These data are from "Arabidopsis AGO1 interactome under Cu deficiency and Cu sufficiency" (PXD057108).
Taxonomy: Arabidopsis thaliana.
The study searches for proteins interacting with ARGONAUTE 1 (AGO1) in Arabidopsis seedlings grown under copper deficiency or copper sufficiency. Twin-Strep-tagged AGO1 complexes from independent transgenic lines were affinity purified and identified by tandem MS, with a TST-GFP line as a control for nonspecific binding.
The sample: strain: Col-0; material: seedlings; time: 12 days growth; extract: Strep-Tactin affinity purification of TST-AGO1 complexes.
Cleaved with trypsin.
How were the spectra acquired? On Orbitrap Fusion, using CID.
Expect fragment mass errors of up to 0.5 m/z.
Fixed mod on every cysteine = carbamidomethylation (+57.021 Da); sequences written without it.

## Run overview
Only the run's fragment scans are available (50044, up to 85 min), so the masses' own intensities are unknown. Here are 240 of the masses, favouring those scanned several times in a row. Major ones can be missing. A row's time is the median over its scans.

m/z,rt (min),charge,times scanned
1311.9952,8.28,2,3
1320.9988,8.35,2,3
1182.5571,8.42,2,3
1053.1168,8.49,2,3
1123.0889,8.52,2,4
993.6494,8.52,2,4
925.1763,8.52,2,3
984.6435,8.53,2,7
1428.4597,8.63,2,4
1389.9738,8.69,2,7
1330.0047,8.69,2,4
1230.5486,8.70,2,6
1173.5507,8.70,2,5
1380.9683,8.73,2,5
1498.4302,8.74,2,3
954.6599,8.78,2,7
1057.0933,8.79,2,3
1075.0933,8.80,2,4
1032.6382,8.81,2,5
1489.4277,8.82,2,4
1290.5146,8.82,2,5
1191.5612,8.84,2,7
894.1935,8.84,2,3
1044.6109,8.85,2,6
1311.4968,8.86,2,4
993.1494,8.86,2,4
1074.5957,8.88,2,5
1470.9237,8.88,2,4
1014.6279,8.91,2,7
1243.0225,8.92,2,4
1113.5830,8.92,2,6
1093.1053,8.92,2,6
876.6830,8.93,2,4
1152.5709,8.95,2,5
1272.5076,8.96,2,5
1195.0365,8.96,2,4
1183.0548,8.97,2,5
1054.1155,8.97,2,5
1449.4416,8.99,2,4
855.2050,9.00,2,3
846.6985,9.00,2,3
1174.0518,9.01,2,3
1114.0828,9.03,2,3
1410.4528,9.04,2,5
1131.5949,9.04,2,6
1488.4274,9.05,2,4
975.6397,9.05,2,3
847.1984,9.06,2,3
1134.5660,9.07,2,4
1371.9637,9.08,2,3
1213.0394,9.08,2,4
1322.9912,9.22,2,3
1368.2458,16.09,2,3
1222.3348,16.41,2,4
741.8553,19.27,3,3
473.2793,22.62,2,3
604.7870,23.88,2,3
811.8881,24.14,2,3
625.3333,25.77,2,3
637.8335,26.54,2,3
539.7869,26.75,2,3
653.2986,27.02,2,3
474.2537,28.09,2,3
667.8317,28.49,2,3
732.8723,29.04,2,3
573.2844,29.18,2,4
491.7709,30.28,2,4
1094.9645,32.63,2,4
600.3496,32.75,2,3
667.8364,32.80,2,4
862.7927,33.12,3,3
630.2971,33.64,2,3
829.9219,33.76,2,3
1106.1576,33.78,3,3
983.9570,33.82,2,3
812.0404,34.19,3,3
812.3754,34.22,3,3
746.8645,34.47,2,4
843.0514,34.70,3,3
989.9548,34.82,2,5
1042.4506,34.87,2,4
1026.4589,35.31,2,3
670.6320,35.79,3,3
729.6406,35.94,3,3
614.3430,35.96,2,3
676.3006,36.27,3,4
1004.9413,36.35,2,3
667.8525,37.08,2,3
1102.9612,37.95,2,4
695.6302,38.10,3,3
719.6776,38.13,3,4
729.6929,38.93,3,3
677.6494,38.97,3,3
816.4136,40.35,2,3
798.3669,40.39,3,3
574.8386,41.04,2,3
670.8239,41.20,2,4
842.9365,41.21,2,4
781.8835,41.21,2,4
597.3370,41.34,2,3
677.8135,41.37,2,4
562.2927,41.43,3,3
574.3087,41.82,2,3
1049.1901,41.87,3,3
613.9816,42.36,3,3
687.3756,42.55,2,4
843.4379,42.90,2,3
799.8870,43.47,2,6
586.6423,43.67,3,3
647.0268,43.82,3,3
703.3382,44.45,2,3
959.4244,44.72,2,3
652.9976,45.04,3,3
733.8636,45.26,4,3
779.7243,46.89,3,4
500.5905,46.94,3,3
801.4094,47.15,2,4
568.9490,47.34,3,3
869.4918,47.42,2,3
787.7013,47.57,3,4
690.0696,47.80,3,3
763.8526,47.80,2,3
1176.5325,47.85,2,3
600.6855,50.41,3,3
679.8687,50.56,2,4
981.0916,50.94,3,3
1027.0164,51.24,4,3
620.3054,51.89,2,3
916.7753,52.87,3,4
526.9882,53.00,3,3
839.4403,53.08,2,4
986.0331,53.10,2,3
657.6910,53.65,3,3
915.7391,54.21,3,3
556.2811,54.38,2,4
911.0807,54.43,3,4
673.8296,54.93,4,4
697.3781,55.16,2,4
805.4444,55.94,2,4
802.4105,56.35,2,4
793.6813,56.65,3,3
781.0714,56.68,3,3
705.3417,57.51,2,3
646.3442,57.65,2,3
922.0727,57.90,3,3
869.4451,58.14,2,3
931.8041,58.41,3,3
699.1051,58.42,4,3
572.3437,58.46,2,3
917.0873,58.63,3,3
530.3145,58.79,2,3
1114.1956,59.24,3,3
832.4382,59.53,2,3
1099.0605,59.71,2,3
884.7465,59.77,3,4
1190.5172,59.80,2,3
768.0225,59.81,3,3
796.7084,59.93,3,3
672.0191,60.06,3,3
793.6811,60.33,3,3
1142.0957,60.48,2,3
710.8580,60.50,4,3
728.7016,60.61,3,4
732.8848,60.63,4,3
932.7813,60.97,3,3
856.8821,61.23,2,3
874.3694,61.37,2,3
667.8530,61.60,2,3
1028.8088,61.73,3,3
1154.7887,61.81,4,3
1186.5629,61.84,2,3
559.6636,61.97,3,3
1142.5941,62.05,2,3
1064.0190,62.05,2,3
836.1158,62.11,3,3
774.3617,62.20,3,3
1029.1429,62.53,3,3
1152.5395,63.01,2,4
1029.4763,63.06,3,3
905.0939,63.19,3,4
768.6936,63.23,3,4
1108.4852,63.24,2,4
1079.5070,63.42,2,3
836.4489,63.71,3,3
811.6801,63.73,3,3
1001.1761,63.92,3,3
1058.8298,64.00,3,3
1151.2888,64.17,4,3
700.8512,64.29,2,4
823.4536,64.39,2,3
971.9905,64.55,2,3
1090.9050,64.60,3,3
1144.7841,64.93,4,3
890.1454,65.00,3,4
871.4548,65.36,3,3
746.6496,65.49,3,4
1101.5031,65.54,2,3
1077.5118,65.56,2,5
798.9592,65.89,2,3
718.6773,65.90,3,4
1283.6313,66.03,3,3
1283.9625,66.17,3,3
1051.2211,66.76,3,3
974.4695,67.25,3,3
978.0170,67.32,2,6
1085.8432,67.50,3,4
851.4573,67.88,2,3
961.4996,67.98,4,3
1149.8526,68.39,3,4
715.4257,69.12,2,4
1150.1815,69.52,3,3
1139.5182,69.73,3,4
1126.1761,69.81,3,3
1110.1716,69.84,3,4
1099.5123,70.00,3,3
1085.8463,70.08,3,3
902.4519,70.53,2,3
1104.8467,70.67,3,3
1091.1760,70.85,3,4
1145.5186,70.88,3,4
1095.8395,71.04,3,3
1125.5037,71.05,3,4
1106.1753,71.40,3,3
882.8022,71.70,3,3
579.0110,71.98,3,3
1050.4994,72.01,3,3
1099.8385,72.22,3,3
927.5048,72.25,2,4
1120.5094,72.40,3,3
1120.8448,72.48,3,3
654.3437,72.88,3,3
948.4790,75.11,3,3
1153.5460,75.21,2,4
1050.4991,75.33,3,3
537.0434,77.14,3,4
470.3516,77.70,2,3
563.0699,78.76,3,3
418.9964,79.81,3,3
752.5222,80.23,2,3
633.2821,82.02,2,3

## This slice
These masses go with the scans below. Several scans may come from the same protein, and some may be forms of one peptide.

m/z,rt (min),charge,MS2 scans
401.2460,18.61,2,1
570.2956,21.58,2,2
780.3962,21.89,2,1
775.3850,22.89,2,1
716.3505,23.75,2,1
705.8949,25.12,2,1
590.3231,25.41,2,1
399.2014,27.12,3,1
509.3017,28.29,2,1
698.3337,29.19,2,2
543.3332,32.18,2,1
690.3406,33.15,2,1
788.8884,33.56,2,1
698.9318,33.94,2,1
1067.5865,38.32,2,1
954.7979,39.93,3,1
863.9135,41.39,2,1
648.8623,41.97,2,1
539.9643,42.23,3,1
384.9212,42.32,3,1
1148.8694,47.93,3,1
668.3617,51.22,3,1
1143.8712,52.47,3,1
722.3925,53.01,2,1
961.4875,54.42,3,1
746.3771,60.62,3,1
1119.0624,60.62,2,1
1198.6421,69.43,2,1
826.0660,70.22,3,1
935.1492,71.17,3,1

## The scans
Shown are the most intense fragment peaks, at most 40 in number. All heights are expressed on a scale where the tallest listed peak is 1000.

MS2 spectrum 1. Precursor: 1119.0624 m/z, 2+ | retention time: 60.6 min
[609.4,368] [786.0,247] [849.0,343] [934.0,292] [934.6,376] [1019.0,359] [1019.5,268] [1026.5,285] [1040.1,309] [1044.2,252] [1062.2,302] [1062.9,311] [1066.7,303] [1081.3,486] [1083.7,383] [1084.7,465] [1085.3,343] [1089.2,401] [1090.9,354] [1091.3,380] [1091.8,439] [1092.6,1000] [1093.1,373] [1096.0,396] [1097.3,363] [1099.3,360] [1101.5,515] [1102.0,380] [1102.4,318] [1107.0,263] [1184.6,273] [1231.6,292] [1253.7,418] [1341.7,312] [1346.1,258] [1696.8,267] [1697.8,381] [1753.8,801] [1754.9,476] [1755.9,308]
Annotated peaks: 609.4: y6, 1083.7: y10, 1184.6: y11, 1696.8: y16, 849.0: y16++, 1753.8: y17, 934.0: y18++, 1019.0: y20++, 1754.9: y17 isotope
Rank 1: TVAVIGPNSDVTETMIGNYAGK 0.90
From: Beta-D-xylosidase 1 (BXL1, Q9FGY1)

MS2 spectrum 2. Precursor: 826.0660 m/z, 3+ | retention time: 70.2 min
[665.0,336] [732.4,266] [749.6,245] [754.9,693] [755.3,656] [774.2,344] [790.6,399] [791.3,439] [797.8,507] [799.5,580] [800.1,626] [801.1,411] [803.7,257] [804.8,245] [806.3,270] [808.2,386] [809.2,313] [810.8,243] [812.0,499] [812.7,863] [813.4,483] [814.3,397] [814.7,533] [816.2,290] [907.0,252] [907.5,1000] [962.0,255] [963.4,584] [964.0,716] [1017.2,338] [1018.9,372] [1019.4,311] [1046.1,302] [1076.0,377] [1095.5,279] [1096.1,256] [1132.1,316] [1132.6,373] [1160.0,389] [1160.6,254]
Annotated peaks: 732.4: y12++, 797.8: y13++, 907.0: y15++, 963.4: y16++, 1095.5: y18++, 1160.0: y19++
Rank 1: GVETYLFAMFDENQKSPEIEK with an M+1 precursor 0.90
From: Probable glucan endo-1,3-beta-glucosidase At4g16260 (At4g16260, Q8VZJ2)

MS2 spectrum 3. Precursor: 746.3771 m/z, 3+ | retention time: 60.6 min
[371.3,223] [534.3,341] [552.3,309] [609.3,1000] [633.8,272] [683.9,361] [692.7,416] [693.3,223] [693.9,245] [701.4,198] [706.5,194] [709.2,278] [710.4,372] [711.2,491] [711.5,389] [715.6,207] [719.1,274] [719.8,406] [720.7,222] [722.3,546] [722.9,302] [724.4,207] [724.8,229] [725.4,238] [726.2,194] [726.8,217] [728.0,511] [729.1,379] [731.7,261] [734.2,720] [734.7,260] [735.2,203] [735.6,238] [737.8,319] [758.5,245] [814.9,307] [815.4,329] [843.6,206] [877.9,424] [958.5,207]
Annotated peaks: 552.3: y5, 609.3: y6, 722.3: y7, 877.9: y17++, 371.3: b4, 692.7: b14++, 758.5: b15++, 814.9: b16++, 843.6: b17++, 534.3: y5-H2O, 683.9: b14-H2O++
Rank 1: TVAVIGPNSDVTETMIGNYAGK 0.60
From: Beta-D-xylosidase 1 (BXL1, Q9FGY1), if the peptide is right

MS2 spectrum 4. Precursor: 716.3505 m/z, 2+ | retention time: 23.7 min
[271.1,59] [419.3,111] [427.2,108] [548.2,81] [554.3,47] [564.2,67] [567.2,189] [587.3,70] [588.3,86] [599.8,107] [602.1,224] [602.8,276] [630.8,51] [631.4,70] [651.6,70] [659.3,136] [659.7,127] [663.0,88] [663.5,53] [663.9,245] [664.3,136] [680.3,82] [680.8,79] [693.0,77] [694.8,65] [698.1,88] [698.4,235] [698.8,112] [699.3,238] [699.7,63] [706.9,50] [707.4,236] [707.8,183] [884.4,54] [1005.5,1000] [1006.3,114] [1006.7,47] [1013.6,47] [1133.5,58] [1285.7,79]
Annotated peaks: 419.3: y4, 548.2: y5, 663.5: y6, 1005.5: y9, 1133.5: y10, 567.2: y10++, 602.8: y11++, 631.4: y12++, 659.7: y13++, 427.2: b5, 884.4: b9, 1013.6: b10, 564.2: b11++, 599.8: b12++, 1285.7: b13, 271.1: a4, 707.4: parent-H2O++
Rank 1: LGGAKPNMDENASK 0.99
From: Inner membrane protein ALBINO3, chloroplastic (ALB3, Q8LBP4)

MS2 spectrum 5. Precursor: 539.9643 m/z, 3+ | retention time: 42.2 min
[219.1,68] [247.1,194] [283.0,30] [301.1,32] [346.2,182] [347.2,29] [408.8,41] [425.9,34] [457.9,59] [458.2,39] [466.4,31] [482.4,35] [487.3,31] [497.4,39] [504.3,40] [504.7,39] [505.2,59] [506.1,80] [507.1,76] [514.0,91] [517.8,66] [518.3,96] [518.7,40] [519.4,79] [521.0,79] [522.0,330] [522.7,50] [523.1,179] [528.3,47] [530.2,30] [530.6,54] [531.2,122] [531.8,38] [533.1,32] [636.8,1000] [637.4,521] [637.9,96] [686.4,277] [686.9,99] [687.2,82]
Annotated peaks: 531.2: y9++, 686.4: y12++, 247.1: b2, 514.0: b9-H2O++
Rank 1: FVTIPEEDIKAIDK 0.60
From: hypothetical protein (AT9943_LOCUS2153, A0A7G2DVX6), if the peptide is right

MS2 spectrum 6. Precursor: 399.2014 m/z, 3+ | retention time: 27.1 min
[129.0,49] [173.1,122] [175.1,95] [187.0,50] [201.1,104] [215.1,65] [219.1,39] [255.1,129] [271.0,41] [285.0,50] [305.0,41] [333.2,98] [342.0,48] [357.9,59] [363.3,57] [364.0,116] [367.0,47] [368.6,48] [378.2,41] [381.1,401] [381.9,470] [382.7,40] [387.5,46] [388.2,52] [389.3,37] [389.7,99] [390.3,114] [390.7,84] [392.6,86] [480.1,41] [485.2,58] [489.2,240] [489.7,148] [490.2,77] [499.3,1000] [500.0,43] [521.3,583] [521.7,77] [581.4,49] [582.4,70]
Annotated peaks: none
Rank 1: unknown

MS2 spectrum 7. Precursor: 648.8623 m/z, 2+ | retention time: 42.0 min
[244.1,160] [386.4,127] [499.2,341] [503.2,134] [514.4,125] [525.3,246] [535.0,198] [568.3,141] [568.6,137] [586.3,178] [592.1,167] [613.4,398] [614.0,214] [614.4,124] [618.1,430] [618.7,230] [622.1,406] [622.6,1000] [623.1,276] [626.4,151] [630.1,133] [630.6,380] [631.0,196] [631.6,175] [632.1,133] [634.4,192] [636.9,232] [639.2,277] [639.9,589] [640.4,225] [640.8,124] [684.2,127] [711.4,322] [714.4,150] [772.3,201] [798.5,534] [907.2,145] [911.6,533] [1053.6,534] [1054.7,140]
Annotated peaks: 244.1: y2, 525.3: y5, 711.4: y7, 798.5: y8, 911.6: y9, 499.2: b5, 586.3: b6, 772.3: b8, 1053.6: b11, 568.3: b6-H2O, 639.9: parent-H2O++, 1054.7: b11 isotope
Rank 1: SGQILSGEPIAPK 0.90
From: U11/U12 small nuclear ribonucleoprotein 65 kDa protein (SNRNP65, Q8RWV8)

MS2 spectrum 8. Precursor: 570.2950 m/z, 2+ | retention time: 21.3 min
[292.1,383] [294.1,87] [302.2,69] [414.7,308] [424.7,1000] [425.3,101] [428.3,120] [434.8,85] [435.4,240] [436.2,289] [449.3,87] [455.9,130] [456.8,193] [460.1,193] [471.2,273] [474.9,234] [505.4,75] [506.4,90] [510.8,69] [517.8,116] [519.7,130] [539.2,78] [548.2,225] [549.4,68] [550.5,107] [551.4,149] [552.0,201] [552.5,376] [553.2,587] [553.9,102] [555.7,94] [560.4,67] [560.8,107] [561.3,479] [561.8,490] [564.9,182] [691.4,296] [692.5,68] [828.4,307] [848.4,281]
Annotated peaks: 691.4: y7, 828.4: y8, 414.7: y8++, 471.2: y9++, 519.7: y10++, 449.3: b4, 510.8: y10-H2O++, 294.1: b3-H2O, 560.4: b5-H2O, 561.3: parent-H2O++, 692.5: y7 isotope
Rank 1: TPIHESAATGR 0.99
From: hypothetical protein (AT9943_LOCUS7267, A0A7G2EBR4)

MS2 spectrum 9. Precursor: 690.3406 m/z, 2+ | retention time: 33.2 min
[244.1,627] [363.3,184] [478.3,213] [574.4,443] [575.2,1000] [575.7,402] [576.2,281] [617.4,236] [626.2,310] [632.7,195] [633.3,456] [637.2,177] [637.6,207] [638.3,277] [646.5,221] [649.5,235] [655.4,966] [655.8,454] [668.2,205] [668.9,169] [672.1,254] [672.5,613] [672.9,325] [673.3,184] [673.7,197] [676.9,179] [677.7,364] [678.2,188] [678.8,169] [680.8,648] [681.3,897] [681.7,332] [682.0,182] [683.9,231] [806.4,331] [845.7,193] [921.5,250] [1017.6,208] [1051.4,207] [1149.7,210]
Annotated peaks: 363.3: y3, 478.3: y4, 806.4: y7, 921.5: y8, 1149.7: y10, 575.2: y10++, 574.4: b5, 1017.6: b9, 617.4: b11++, 681.3: parent-H2O++
Rank 1: MVVEDSLKDSEK 0.99
From: Peroxisomal and mitochondrial division factor 2 (PMD2, Q9SHJ6)

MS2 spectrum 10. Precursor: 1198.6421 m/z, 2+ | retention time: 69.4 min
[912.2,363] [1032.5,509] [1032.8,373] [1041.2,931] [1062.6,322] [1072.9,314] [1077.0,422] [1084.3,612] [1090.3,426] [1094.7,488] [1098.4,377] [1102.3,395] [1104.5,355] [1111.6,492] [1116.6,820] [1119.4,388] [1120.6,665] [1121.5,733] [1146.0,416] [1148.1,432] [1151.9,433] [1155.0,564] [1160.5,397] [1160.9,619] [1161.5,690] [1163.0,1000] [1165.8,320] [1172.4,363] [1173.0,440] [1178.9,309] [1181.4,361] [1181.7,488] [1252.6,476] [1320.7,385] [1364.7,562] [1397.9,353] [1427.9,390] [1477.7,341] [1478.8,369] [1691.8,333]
Annotated peaks: 1120.6: y11, 1364.7: y13, 1477.7: y14, 1691.8: y16, 1041.2: y19++, 1148.1: y21++, 1032.5: b9, 1478.8: y14 isotope
Rank 1: TVDFKNTLLIMTSNVGSSVIEK 0.90
From: Chaperone protein ClpC1, chloroplastic (CLPC1, Q9FI56) (or a close relative)

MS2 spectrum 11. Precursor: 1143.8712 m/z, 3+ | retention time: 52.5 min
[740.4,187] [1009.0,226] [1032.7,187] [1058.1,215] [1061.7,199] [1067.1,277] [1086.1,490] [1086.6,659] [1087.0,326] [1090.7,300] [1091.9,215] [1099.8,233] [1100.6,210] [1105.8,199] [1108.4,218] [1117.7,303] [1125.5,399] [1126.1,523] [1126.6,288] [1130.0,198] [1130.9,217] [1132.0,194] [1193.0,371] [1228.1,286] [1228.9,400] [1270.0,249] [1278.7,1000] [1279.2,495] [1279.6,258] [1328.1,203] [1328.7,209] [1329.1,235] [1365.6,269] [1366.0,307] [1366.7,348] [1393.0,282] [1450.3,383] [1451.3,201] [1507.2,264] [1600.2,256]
Annotated peaks: 1366.7: y12, 1058.1: y20++, 1086.6: y21++, 1193.0: y23++, 1228.9: y24++, 1279.2: y25++, 1329.1: y26++, 1393.0: y27++, 1450.3: y28++, 1507.2: y29++, 1600.2: y31++, 1100.6: y32+++, 1032.7: b21++
Rank 1: MVGENNEVTANVGGGSSSNKMPTLEEYGTN(deam)LTK 0.35; alternatively MVGENNEVTANVGGGSSSN(deam)KMPTLEEYGTNLTK 0.30; alternatively MVGENNEVTAN(deam)VGGGSSSNKMPTLEEYGTNLTK 0.05
The fragments leave the site open.
From: Chaperone protein ClpC1, chloroplastic (CLPC1, Q9FI56), if the peptide is right

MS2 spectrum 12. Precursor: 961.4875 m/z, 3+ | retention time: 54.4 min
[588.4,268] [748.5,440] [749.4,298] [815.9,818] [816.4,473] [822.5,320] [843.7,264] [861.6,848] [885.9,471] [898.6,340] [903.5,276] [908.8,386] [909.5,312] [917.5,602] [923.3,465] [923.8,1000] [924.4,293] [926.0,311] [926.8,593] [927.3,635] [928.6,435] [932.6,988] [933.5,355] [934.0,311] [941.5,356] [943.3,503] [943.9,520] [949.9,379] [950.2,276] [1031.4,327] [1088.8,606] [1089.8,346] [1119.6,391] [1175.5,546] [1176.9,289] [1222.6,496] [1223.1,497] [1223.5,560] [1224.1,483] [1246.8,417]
Annotated peaks: 748.5: y7, 861.6: y8, 932.6: y9, 1088.8: y11, 588.4: y12++, 1246.8: y13, 943.3: y19++, 926.8: b17++, 933.5: y9 isotope, 1089.8: y11 isotope
Rank 1: DYNSDQKFSISTYSASGVALTSTALKK 0.90
From: Mitochondrial outer membrane protein porin 2 (VDAC2, Q9FJX3)

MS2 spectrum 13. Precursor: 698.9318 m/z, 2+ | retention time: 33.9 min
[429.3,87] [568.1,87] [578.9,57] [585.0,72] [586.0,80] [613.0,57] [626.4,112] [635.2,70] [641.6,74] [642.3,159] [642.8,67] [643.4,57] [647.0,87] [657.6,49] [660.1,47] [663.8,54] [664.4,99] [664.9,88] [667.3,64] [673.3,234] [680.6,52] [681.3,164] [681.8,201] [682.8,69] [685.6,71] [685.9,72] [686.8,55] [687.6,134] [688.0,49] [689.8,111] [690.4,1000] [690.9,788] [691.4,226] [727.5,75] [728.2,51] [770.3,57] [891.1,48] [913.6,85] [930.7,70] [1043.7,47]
Annotated peaks: 429.3: y4, 727.5: y7, 690.4: parent-H2O++, 690.9: parent-NH3++
Rank 1: QLIISDKGLPGKK 0.90
From: Probable inactive shikimate kinase like 2, chloroplastic (SKL2, O82290)

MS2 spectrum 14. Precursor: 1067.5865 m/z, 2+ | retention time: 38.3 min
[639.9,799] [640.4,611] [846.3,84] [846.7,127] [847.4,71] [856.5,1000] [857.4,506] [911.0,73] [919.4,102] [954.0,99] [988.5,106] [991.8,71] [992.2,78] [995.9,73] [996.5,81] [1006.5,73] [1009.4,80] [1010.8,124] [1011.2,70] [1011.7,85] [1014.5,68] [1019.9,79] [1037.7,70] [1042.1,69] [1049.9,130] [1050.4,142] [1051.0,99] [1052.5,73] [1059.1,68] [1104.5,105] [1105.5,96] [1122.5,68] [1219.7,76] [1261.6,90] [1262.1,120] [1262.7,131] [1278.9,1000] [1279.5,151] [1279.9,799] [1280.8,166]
Annotated peaks: 1278.9: y11, 639.9: y11++, 846.7: y15++, 1011.2: y18++, 856.5: b8, 857.4: b8 isotope
Rank 1: LAEEGKLDPVVGRQPQIER 0.90
From: Chaperone protein ClpC1, chloroplastic (CLPC1, Q9FI56) (or a close relative)

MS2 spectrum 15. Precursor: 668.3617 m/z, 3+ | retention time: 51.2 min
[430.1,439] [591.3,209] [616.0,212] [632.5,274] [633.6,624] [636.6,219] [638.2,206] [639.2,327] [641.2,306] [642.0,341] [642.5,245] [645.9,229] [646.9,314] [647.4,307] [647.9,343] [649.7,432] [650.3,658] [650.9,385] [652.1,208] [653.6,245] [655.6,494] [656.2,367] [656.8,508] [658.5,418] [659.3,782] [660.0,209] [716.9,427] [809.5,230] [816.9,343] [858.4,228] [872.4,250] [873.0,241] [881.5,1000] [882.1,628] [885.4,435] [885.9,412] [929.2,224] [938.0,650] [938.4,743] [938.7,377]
Annotated peaks: 647.4: y6, 716.9: y13++, 816.9: y15++, 881.5: y16++, 938.4: y17++, 885.4: b16++, 929.2: b17++ or y17-H2O++
Rank 1: KIESLTAEIEELRGAESK 0.90
From: Peroxisomal and mitochondrial division factor 2 (PMD2, Q9SHJ6)

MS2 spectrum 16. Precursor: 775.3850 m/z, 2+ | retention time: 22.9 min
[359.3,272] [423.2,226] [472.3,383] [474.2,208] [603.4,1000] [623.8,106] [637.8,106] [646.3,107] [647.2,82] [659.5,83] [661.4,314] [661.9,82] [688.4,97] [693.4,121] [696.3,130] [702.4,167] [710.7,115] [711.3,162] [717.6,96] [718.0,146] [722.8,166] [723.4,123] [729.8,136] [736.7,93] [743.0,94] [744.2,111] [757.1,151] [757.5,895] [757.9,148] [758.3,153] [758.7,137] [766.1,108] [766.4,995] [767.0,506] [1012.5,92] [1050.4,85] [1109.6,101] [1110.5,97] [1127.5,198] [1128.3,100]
Annotated peaks: 423.2: y3, 723.4: y6, 1012.5: b9, 1127.5: b10, 1109.6: b10-H2O, 637.8: b11++ or y11-H2O++, 766.4: parent-H2O++, 1128.3: b10 isotope
Rank 1: EKNEAVRGQDFEK 0.99
From: Chaperone protein ClpC1, chloroplastic (CLPC1, Q9FI56)

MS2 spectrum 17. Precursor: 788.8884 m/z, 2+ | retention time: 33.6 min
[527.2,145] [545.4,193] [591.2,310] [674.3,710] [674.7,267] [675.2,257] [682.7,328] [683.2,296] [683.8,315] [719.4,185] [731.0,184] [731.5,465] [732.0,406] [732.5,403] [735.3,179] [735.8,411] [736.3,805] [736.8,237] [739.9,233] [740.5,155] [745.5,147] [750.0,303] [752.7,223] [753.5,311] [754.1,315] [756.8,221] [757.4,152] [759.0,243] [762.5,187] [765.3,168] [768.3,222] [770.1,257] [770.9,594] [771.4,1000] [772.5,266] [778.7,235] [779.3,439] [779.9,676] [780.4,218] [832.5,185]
Annotated peaks: 591.2: y6, 719.4: y7, 832.5: y8, 545.4: b6, 527.2: b6-H2O, 745.5: y15++ or b8, 779.9: parent-H2O++
Rank 1: SNGQASSLLQSQGSGR 0.90
From: AUGMIN subunit 6 (AUG6, Q94BP7)

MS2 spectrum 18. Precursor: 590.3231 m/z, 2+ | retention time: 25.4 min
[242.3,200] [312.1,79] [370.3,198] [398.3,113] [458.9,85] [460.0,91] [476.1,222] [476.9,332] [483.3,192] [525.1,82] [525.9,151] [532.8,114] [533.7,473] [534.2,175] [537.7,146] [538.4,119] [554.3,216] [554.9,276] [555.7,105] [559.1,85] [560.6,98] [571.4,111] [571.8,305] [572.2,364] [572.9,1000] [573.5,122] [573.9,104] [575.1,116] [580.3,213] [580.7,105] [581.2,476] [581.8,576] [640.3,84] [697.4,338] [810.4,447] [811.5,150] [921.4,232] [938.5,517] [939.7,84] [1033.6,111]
Annotated peaks: 640.3: y5, 697.4: y6, 810.4: y7, 938.5: y8, 533.7: y9++, 242.3: b2, 370.3: b3, 483.3: b4, 1033.6: b9, 581.8: parent-H2O++, 811.5: y7 isotope
Rank 1: IKQIGENYSK 0.99
From: Uncharacterized oxidoreductase At1g06690, chloroplastic (At1g06690, Q94A68)

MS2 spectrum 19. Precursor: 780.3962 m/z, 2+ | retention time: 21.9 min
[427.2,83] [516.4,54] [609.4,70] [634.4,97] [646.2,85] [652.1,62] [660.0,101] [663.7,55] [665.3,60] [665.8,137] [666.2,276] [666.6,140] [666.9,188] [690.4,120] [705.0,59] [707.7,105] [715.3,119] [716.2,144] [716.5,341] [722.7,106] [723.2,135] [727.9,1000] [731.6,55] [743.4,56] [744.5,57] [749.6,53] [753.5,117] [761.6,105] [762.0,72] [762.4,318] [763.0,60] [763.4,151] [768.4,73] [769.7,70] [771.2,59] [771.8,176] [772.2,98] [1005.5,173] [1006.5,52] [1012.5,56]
Compared with scan 4, this peptide measures about 128.09 Da heavier. Recurring here: that scan's y9 and y13++. Shifted by that mass: that scan's b9 to 1012.5 (b10 here).
Annotated peaks: 1005.5: y9, 660.0: y13++, 716.5: y14++, 427.2: b5, 1012.5: b10, 634.4: b7-H2O, 749.6: b8-NH3, 772.2: parent-NH3++, 1006.5: y9 isotope
Rank 1: KLGGAKPNMDENASK 0.99
From: Inner membrane protein ALBINO3, chloroplastic (ALB3, Q8LBP4)

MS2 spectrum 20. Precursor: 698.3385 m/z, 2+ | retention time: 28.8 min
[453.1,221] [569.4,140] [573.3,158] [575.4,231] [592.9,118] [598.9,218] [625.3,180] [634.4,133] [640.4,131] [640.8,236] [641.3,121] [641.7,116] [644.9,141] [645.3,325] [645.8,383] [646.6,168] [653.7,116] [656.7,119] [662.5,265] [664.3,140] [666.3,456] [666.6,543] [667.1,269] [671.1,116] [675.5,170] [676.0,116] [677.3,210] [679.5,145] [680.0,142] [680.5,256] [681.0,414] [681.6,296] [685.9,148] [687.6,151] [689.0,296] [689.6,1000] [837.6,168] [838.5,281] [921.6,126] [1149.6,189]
Relative to scan 9, this peptide measures about 16.00 Da heavier. Recurring here: scan 9's y8, y10 and y10++.
Annotated peaks: 921.6: y8, 1149.6: y10, 575.4: y10++, 677.3: b6, 689.6: parent-H2O++
Rank 1: M(ox)VVEDSLKDSEK 0.90
From: Peroxisomal and mitochondrial division factor 2 (PMD2, Q9SHJ6)

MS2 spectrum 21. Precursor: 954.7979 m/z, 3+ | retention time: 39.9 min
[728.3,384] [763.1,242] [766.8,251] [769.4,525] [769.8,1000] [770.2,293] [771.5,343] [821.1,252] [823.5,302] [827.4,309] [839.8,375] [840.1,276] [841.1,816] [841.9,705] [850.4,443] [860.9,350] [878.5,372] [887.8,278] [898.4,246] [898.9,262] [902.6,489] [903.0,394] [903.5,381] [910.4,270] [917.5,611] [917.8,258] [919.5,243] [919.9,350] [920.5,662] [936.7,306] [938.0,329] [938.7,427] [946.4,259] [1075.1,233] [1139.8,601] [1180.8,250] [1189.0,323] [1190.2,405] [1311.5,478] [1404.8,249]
Annotated peaks: 769.8: y14++, 1075.1: y20++, 1139.8: y21++, 1189.0: y22++, 1311.5: y24++, 827.4: b7, 878.5: y8 or b16++
Rank 1: KLDEVELNGNIVDDSNQTSDSSQAKR 0.90
From: Putative DNA-directed RNA polymerase (T5L19.200, Q9T0G5)

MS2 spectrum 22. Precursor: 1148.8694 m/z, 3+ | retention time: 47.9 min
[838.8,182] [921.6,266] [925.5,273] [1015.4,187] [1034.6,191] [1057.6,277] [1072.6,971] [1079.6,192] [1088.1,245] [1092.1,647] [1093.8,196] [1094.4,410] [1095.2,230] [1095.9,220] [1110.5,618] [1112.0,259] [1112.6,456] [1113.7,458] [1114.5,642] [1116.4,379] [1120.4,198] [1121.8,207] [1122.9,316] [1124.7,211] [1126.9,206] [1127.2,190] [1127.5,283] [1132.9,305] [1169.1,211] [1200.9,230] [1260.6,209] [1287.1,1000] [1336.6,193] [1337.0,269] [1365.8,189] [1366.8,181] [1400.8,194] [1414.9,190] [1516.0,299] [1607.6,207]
Annotated peaks: 925.5: y8, 1365.8: y12, 921.6: y16++, 1094.4: y21++, 1200.9: y23++, 1287.1: y25++, 1336.6: y26++, 1400.8: y27++, 1607.6: y31++, 1072.6: y31+++, 1260.6: b25++, 1366.8: y12 isotope
Rank 1: MVGENNEVTANVGGGSSSNKM(ox)PTLEEYGTNLTK 0.90
From: Chaperone protein ClpC1, chloroplastic (CLPC1, Q9FI56)

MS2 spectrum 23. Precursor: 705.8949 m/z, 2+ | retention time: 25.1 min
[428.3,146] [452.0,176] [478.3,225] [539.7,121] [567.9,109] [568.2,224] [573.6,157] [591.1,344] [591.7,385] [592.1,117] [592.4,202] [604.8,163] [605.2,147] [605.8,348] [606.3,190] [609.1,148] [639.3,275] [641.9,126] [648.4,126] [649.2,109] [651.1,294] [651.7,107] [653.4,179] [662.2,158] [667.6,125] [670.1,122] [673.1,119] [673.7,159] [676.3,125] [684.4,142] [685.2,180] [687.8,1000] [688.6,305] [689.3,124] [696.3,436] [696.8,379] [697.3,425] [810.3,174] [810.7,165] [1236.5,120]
Annotated peaks: 568.2: y6, 696.3: y7, 810.3: y9, 605.8: y13++, 1236.5: b14, 696.8: parent-H2O++
Rank 1: TVVSTLGGKHGAAGR 0.90
From: Probable inactive shikimate kinase like 2, chloroplastic (SKL2, O82290)

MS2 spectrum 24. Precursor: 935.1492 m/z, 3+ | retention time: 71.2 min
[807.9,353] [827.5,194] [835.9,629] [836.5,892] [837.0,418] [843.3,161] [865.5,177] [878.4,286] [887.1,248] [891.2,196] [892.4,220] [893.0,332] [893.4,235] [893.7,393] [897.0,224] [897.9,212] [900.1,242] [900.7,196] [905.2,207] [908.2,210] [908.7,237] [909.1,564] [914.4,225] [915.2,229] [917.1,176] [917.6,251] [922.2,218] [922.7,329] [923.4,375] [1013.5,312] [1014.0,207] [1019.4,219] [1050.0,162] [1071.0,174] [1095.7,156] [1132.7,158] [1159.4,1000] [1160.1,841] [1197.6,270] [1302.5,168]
Annotated peaks: none
Rank 1: unknown

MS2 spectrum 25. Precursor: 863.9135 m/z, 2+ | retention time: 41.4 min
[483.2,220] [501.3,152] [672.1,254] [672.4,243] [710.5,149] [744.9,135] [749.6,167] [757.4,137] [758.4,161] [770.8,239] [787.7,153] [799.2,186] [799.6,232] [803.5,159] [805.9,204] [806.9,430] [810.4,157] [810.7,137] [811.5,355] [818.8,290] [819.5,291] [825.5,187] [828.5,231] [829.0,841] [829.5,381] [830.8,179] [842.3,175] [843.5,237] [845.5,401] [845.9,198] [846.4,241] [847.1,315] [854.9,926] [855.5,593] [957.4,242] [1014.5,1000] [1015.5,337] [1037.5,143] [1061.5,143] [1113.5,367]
Annotated peaks: 672.1: y5, 957.4: y8, 1014.5: y9, 1113.5: y10, 799.6: y15++, 501.3: b5, 483.2: b5-H2O, 810.4: b9-NH3, 1037.5: b11-H2O, 854.9: parent-H2O++, 1015.5: y9 isotope
Rank 1: EGGQELVGGLDCTVHR 0.90
From: Probable pyridoxal 5'-phosphate synthase subunit PDX2 (PDX2, Q8LAD0)

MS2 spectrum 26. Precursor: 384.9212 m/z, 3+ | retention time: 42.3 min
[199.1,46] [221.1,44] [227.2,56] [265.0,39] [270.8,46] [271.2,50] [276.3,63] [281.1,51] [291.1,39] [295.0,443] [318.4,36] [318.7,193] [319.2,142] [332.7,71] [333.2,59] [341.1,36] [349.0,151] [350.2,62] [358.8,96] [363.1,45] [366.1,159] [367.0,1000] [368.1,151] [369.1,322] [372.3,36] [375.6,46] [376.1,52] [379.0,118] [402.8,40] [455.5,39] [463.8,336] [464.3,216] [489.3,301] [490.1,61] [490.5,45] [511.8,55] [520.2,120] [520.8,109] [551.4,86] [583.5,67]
Annotated peaks: 489.3: y4, 463.8: y8++, 520.2: y9++, 227.2: b2, 551.4: b5, 276.3: b5++, 379.0: parent-H2O+++
Rank 1: LLKVPISNIR 0.99
From: Translation factor GUF1 homolog, chloroplastic (At5g08650, Q9FNM5)

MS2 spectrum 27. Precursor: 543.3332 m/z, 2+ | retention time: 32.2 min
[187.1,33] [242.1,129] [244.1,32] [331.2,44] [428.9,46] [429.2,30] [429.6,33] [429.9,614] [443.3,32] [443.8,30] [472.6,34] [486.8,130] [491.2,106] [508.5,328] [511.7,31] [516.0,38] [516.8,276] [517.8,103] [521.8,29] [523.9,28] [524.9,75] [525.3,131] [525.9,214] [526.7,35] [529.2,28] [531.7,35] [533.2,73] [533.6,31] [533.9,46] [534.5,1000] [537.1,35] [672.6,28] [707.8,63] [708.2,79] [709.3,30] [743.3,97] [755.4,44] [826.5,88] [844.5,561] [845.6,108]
Annotated peaks: 244.1: y2, 331.2: y3, 743.3: y7, 844.5: y8, 486.8: y9++, 242.1: b2, 529.2: b5, 755.4: b7, 826.5: y8-H2O, 534.5: parent-H2O++, 845.6: y8 isotope
Rank 1: LKTGEILSPK 0.99
From: Probable inactive shikimate kinase like 2, chloroplastic (SKL2, O82290)

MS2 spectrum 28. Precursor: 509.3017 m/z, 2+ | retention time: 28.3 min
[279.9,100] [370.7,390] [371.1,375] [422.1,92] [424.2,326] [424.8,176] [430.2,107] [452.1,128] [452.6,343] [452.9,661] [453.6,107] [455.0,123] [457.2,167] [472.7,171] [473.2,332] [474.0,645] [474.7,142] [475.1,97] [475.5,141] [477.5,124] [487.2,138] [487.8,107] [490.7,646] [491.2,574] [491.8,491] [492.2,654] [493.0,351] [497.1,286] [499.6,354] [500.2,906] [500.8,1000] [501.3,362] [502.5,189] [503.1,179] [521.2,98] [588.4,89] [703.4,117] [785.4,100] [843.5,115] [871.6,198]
Annotated peaks: 588.4: y5, 703.4: y6, 424.2: y8++, 452.9: y9++, 430.2: b5, 871.6: b9, 500.2: parent-H2O++
Rank 1: LGGSDLKVTK 0.99
From: Uncharacterized oxidoreductase At1g06690, chloroplastic (At1g06690, Q94A68)

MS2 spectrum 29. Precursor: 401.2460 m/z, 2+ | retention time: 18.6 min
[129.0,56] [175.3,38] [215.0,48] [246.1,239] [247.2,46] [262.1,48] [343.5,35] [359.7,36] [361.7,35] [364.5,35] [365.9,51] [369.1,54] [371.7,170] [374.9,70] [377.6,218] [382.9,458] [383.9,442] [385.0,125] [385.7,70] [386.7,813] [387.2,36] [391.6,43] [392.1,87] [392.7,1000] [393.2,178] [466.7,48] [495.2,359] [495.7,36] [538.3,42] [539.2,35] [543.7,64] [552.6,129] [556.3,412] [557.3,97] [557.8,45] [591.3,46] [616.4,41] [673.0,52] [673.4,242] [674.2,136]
Annotated peaks: 246.1: y2, 616.4: y6, 673.4: y7, 556.3: b6, 129.0: y1-H2O, 538.3: b6-H2O, 392.7: parent-H2O++, 393.2: parent-NH3++, 557.3: b6 isotope, 674.2: y7 isotope
Rank 1: KGAVAEVK 0.55
From: Cysteine proteinase RD21A (RD21A, P43297) (or a close relative), if the peptide is right

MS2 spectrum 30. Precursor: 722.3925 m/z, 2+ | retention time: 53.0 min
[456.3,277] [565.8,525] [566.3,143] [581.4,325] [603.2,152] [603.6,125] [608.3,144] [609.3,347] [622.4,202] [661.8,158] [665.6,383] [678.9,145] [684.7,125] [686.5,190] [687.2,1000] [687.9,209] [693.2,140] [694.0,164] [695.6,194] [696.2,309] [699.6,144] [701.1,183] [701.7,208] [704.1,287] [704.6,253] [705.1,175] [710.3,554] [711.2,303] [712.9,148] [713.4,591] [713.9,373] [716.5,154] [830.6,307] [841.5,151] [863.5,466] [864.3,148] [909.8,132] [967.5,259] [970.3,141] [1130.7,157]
Annotated peaks: 456.3: y4, 603.2: y5, 716.5: y6, 830.6: y7, 967.5: y8, 1130.7: y9, 565.8: y9++, 841.5: b7, 710.3: b6-H2O, 713.4: parent-H2O++, 711.2: b6-H2O isotope
Rank 1: LAEYHNLFPALR 0.99
From: Probable pyridoxal 5'-phosphate synthase subunit PDX2 (PDX2, Q8LAD0)

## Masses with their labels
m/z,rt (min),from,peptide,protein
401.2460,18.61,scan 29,KGAVAEVK (uncertain),"RD21A (or a close relative), if the peptide is right"
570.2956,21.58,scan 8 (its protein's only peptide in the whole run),TPIHESAATGR,hypothetical protein (A0A7G2EBR4) (rests on one peptide)
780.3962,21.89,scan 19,KLGGAKPNMDENASK,ALB3
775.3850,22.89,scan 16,EKNEAVRGQDFEK,CLPC1
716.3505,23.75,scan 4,LGGAKPNMDENASK,ALB3
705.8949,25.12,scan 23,TVVSTLGGKHGAAGR,SKL2
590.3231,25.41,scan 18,IKQIGENYSK,At1g06690
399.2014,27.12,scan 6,no label,-
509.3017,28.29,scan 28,LGGSDLKVTK,At1g06690
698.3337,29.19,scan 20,M(ox)VVEDSLKDSEK,PMD2
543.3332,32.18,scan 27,LKTGEILSPK,SKL2
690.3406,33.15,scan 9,MVVEDSLKDSEK,PMD2
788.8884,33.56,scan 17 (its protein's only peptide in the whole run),SNGQASSLLQSQGSGR,AUG6 (rests on one peptide)
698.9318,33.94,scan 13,QLIISDKGLPGKK,SKL2
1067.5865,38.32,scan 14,LAEEGKLDPVVGRQPQIER,CLPC1 (or a close relative)
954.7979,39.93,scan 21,KLDEVELNGNIVDDSNQTSDSSQAKR,T5L19.200
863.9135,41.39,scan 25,EGGQELVGGLDCTVHR,PDX2
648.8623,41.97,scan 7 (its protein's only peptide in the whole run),SGQILSGEPIAPK,SNRNP65 (rests on one peptide)
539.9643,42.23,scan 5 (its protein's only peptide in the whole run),FVTIPEEDIKAIDK (uncertain),"hypothetical protein (A0A7G2DVX6), if the peptide is right (rests on one peptide)"
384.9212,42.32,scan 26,LLKVPISNIR,At5g08650
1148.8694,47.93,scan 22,MVGENNEVTANVGGGSSSNKM(ox)PTLEEYGTNLTK,CLPC1
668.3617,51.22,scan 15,KIESLTAEIEELRGAESK,PMD2
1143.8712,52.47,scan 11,MVGENNEVTANVGGGSSSNKMPTLEEYGTN(deam)LTK (only a guess),"CLPC1, if the peptide is right"
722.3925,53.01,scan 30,LAEYHNLFPALR,PDX2
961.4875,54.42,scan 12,DYNSDQKFSISTYSASGVALTSTALKK,VDAC2
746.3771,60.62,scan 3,TVAVIGPNSDVTETMIGNYAGK (uncertain),"BXL1, if the peptide is right"
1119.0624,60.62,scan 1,TVAVIGPNSDVTETMIGNYAGK,BXL1
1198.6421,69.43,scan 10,TVDFKNTLLIMTSNVGSSVIEK,CLPC1 (or a close relative)
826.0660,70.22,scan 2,GVETYLFAMFDENQKSPEIEK with an M+1 precursor,At4g16260
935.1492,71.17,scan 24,no label,-

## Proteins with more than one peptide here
- Scans 4 and 19: 2 peptides of Inner membrane protein ALBINO3, chloroplastic (ALB3, Q8LBP4). These scans cover residues 354-368 of its 462 residues.
- Scans 9, 15 and 20: 2 peptides of Peroxisomal and mitochondrial division factor 2 (PMD2, Q9SHJ6). These scans cover residues 58-75 and 235-246 of its 323 residues.
- Scans 10, 14, 16 and 22: 4 peptides of Chaperone protein ClpC1, chloroplastic (CLPC1, Q9FI56). These scans cover residues 234-285, 520-532 and 746-767 of its 929 residues. 2 of the peptides could also come from a close relative. Scan 11 may belong here too.
- Scans 13, 23 and 27: 3 peptides of Probable inactive shikimate kinase like 2, chloroplastic (SKL2, O82290). These scans cover residues 95-104, 257-271 and 342-354 of its 387 residues.
- Scans 18 and 28: 2 peptides of Uncharacterized oxidoreductase At1g06690, chloroplastic (At1g06690, Q94A68). These scans cover residues 51-60 and 303-312 of its 377 residues.
- Scans 25 and 30: 2 peptides of Probable pyridoxal 5'-phosphate synthase subunit PDX2 (PDX2, Q8LAD0). These scans cover residues 54-65 and 93-108 of its 255 residues.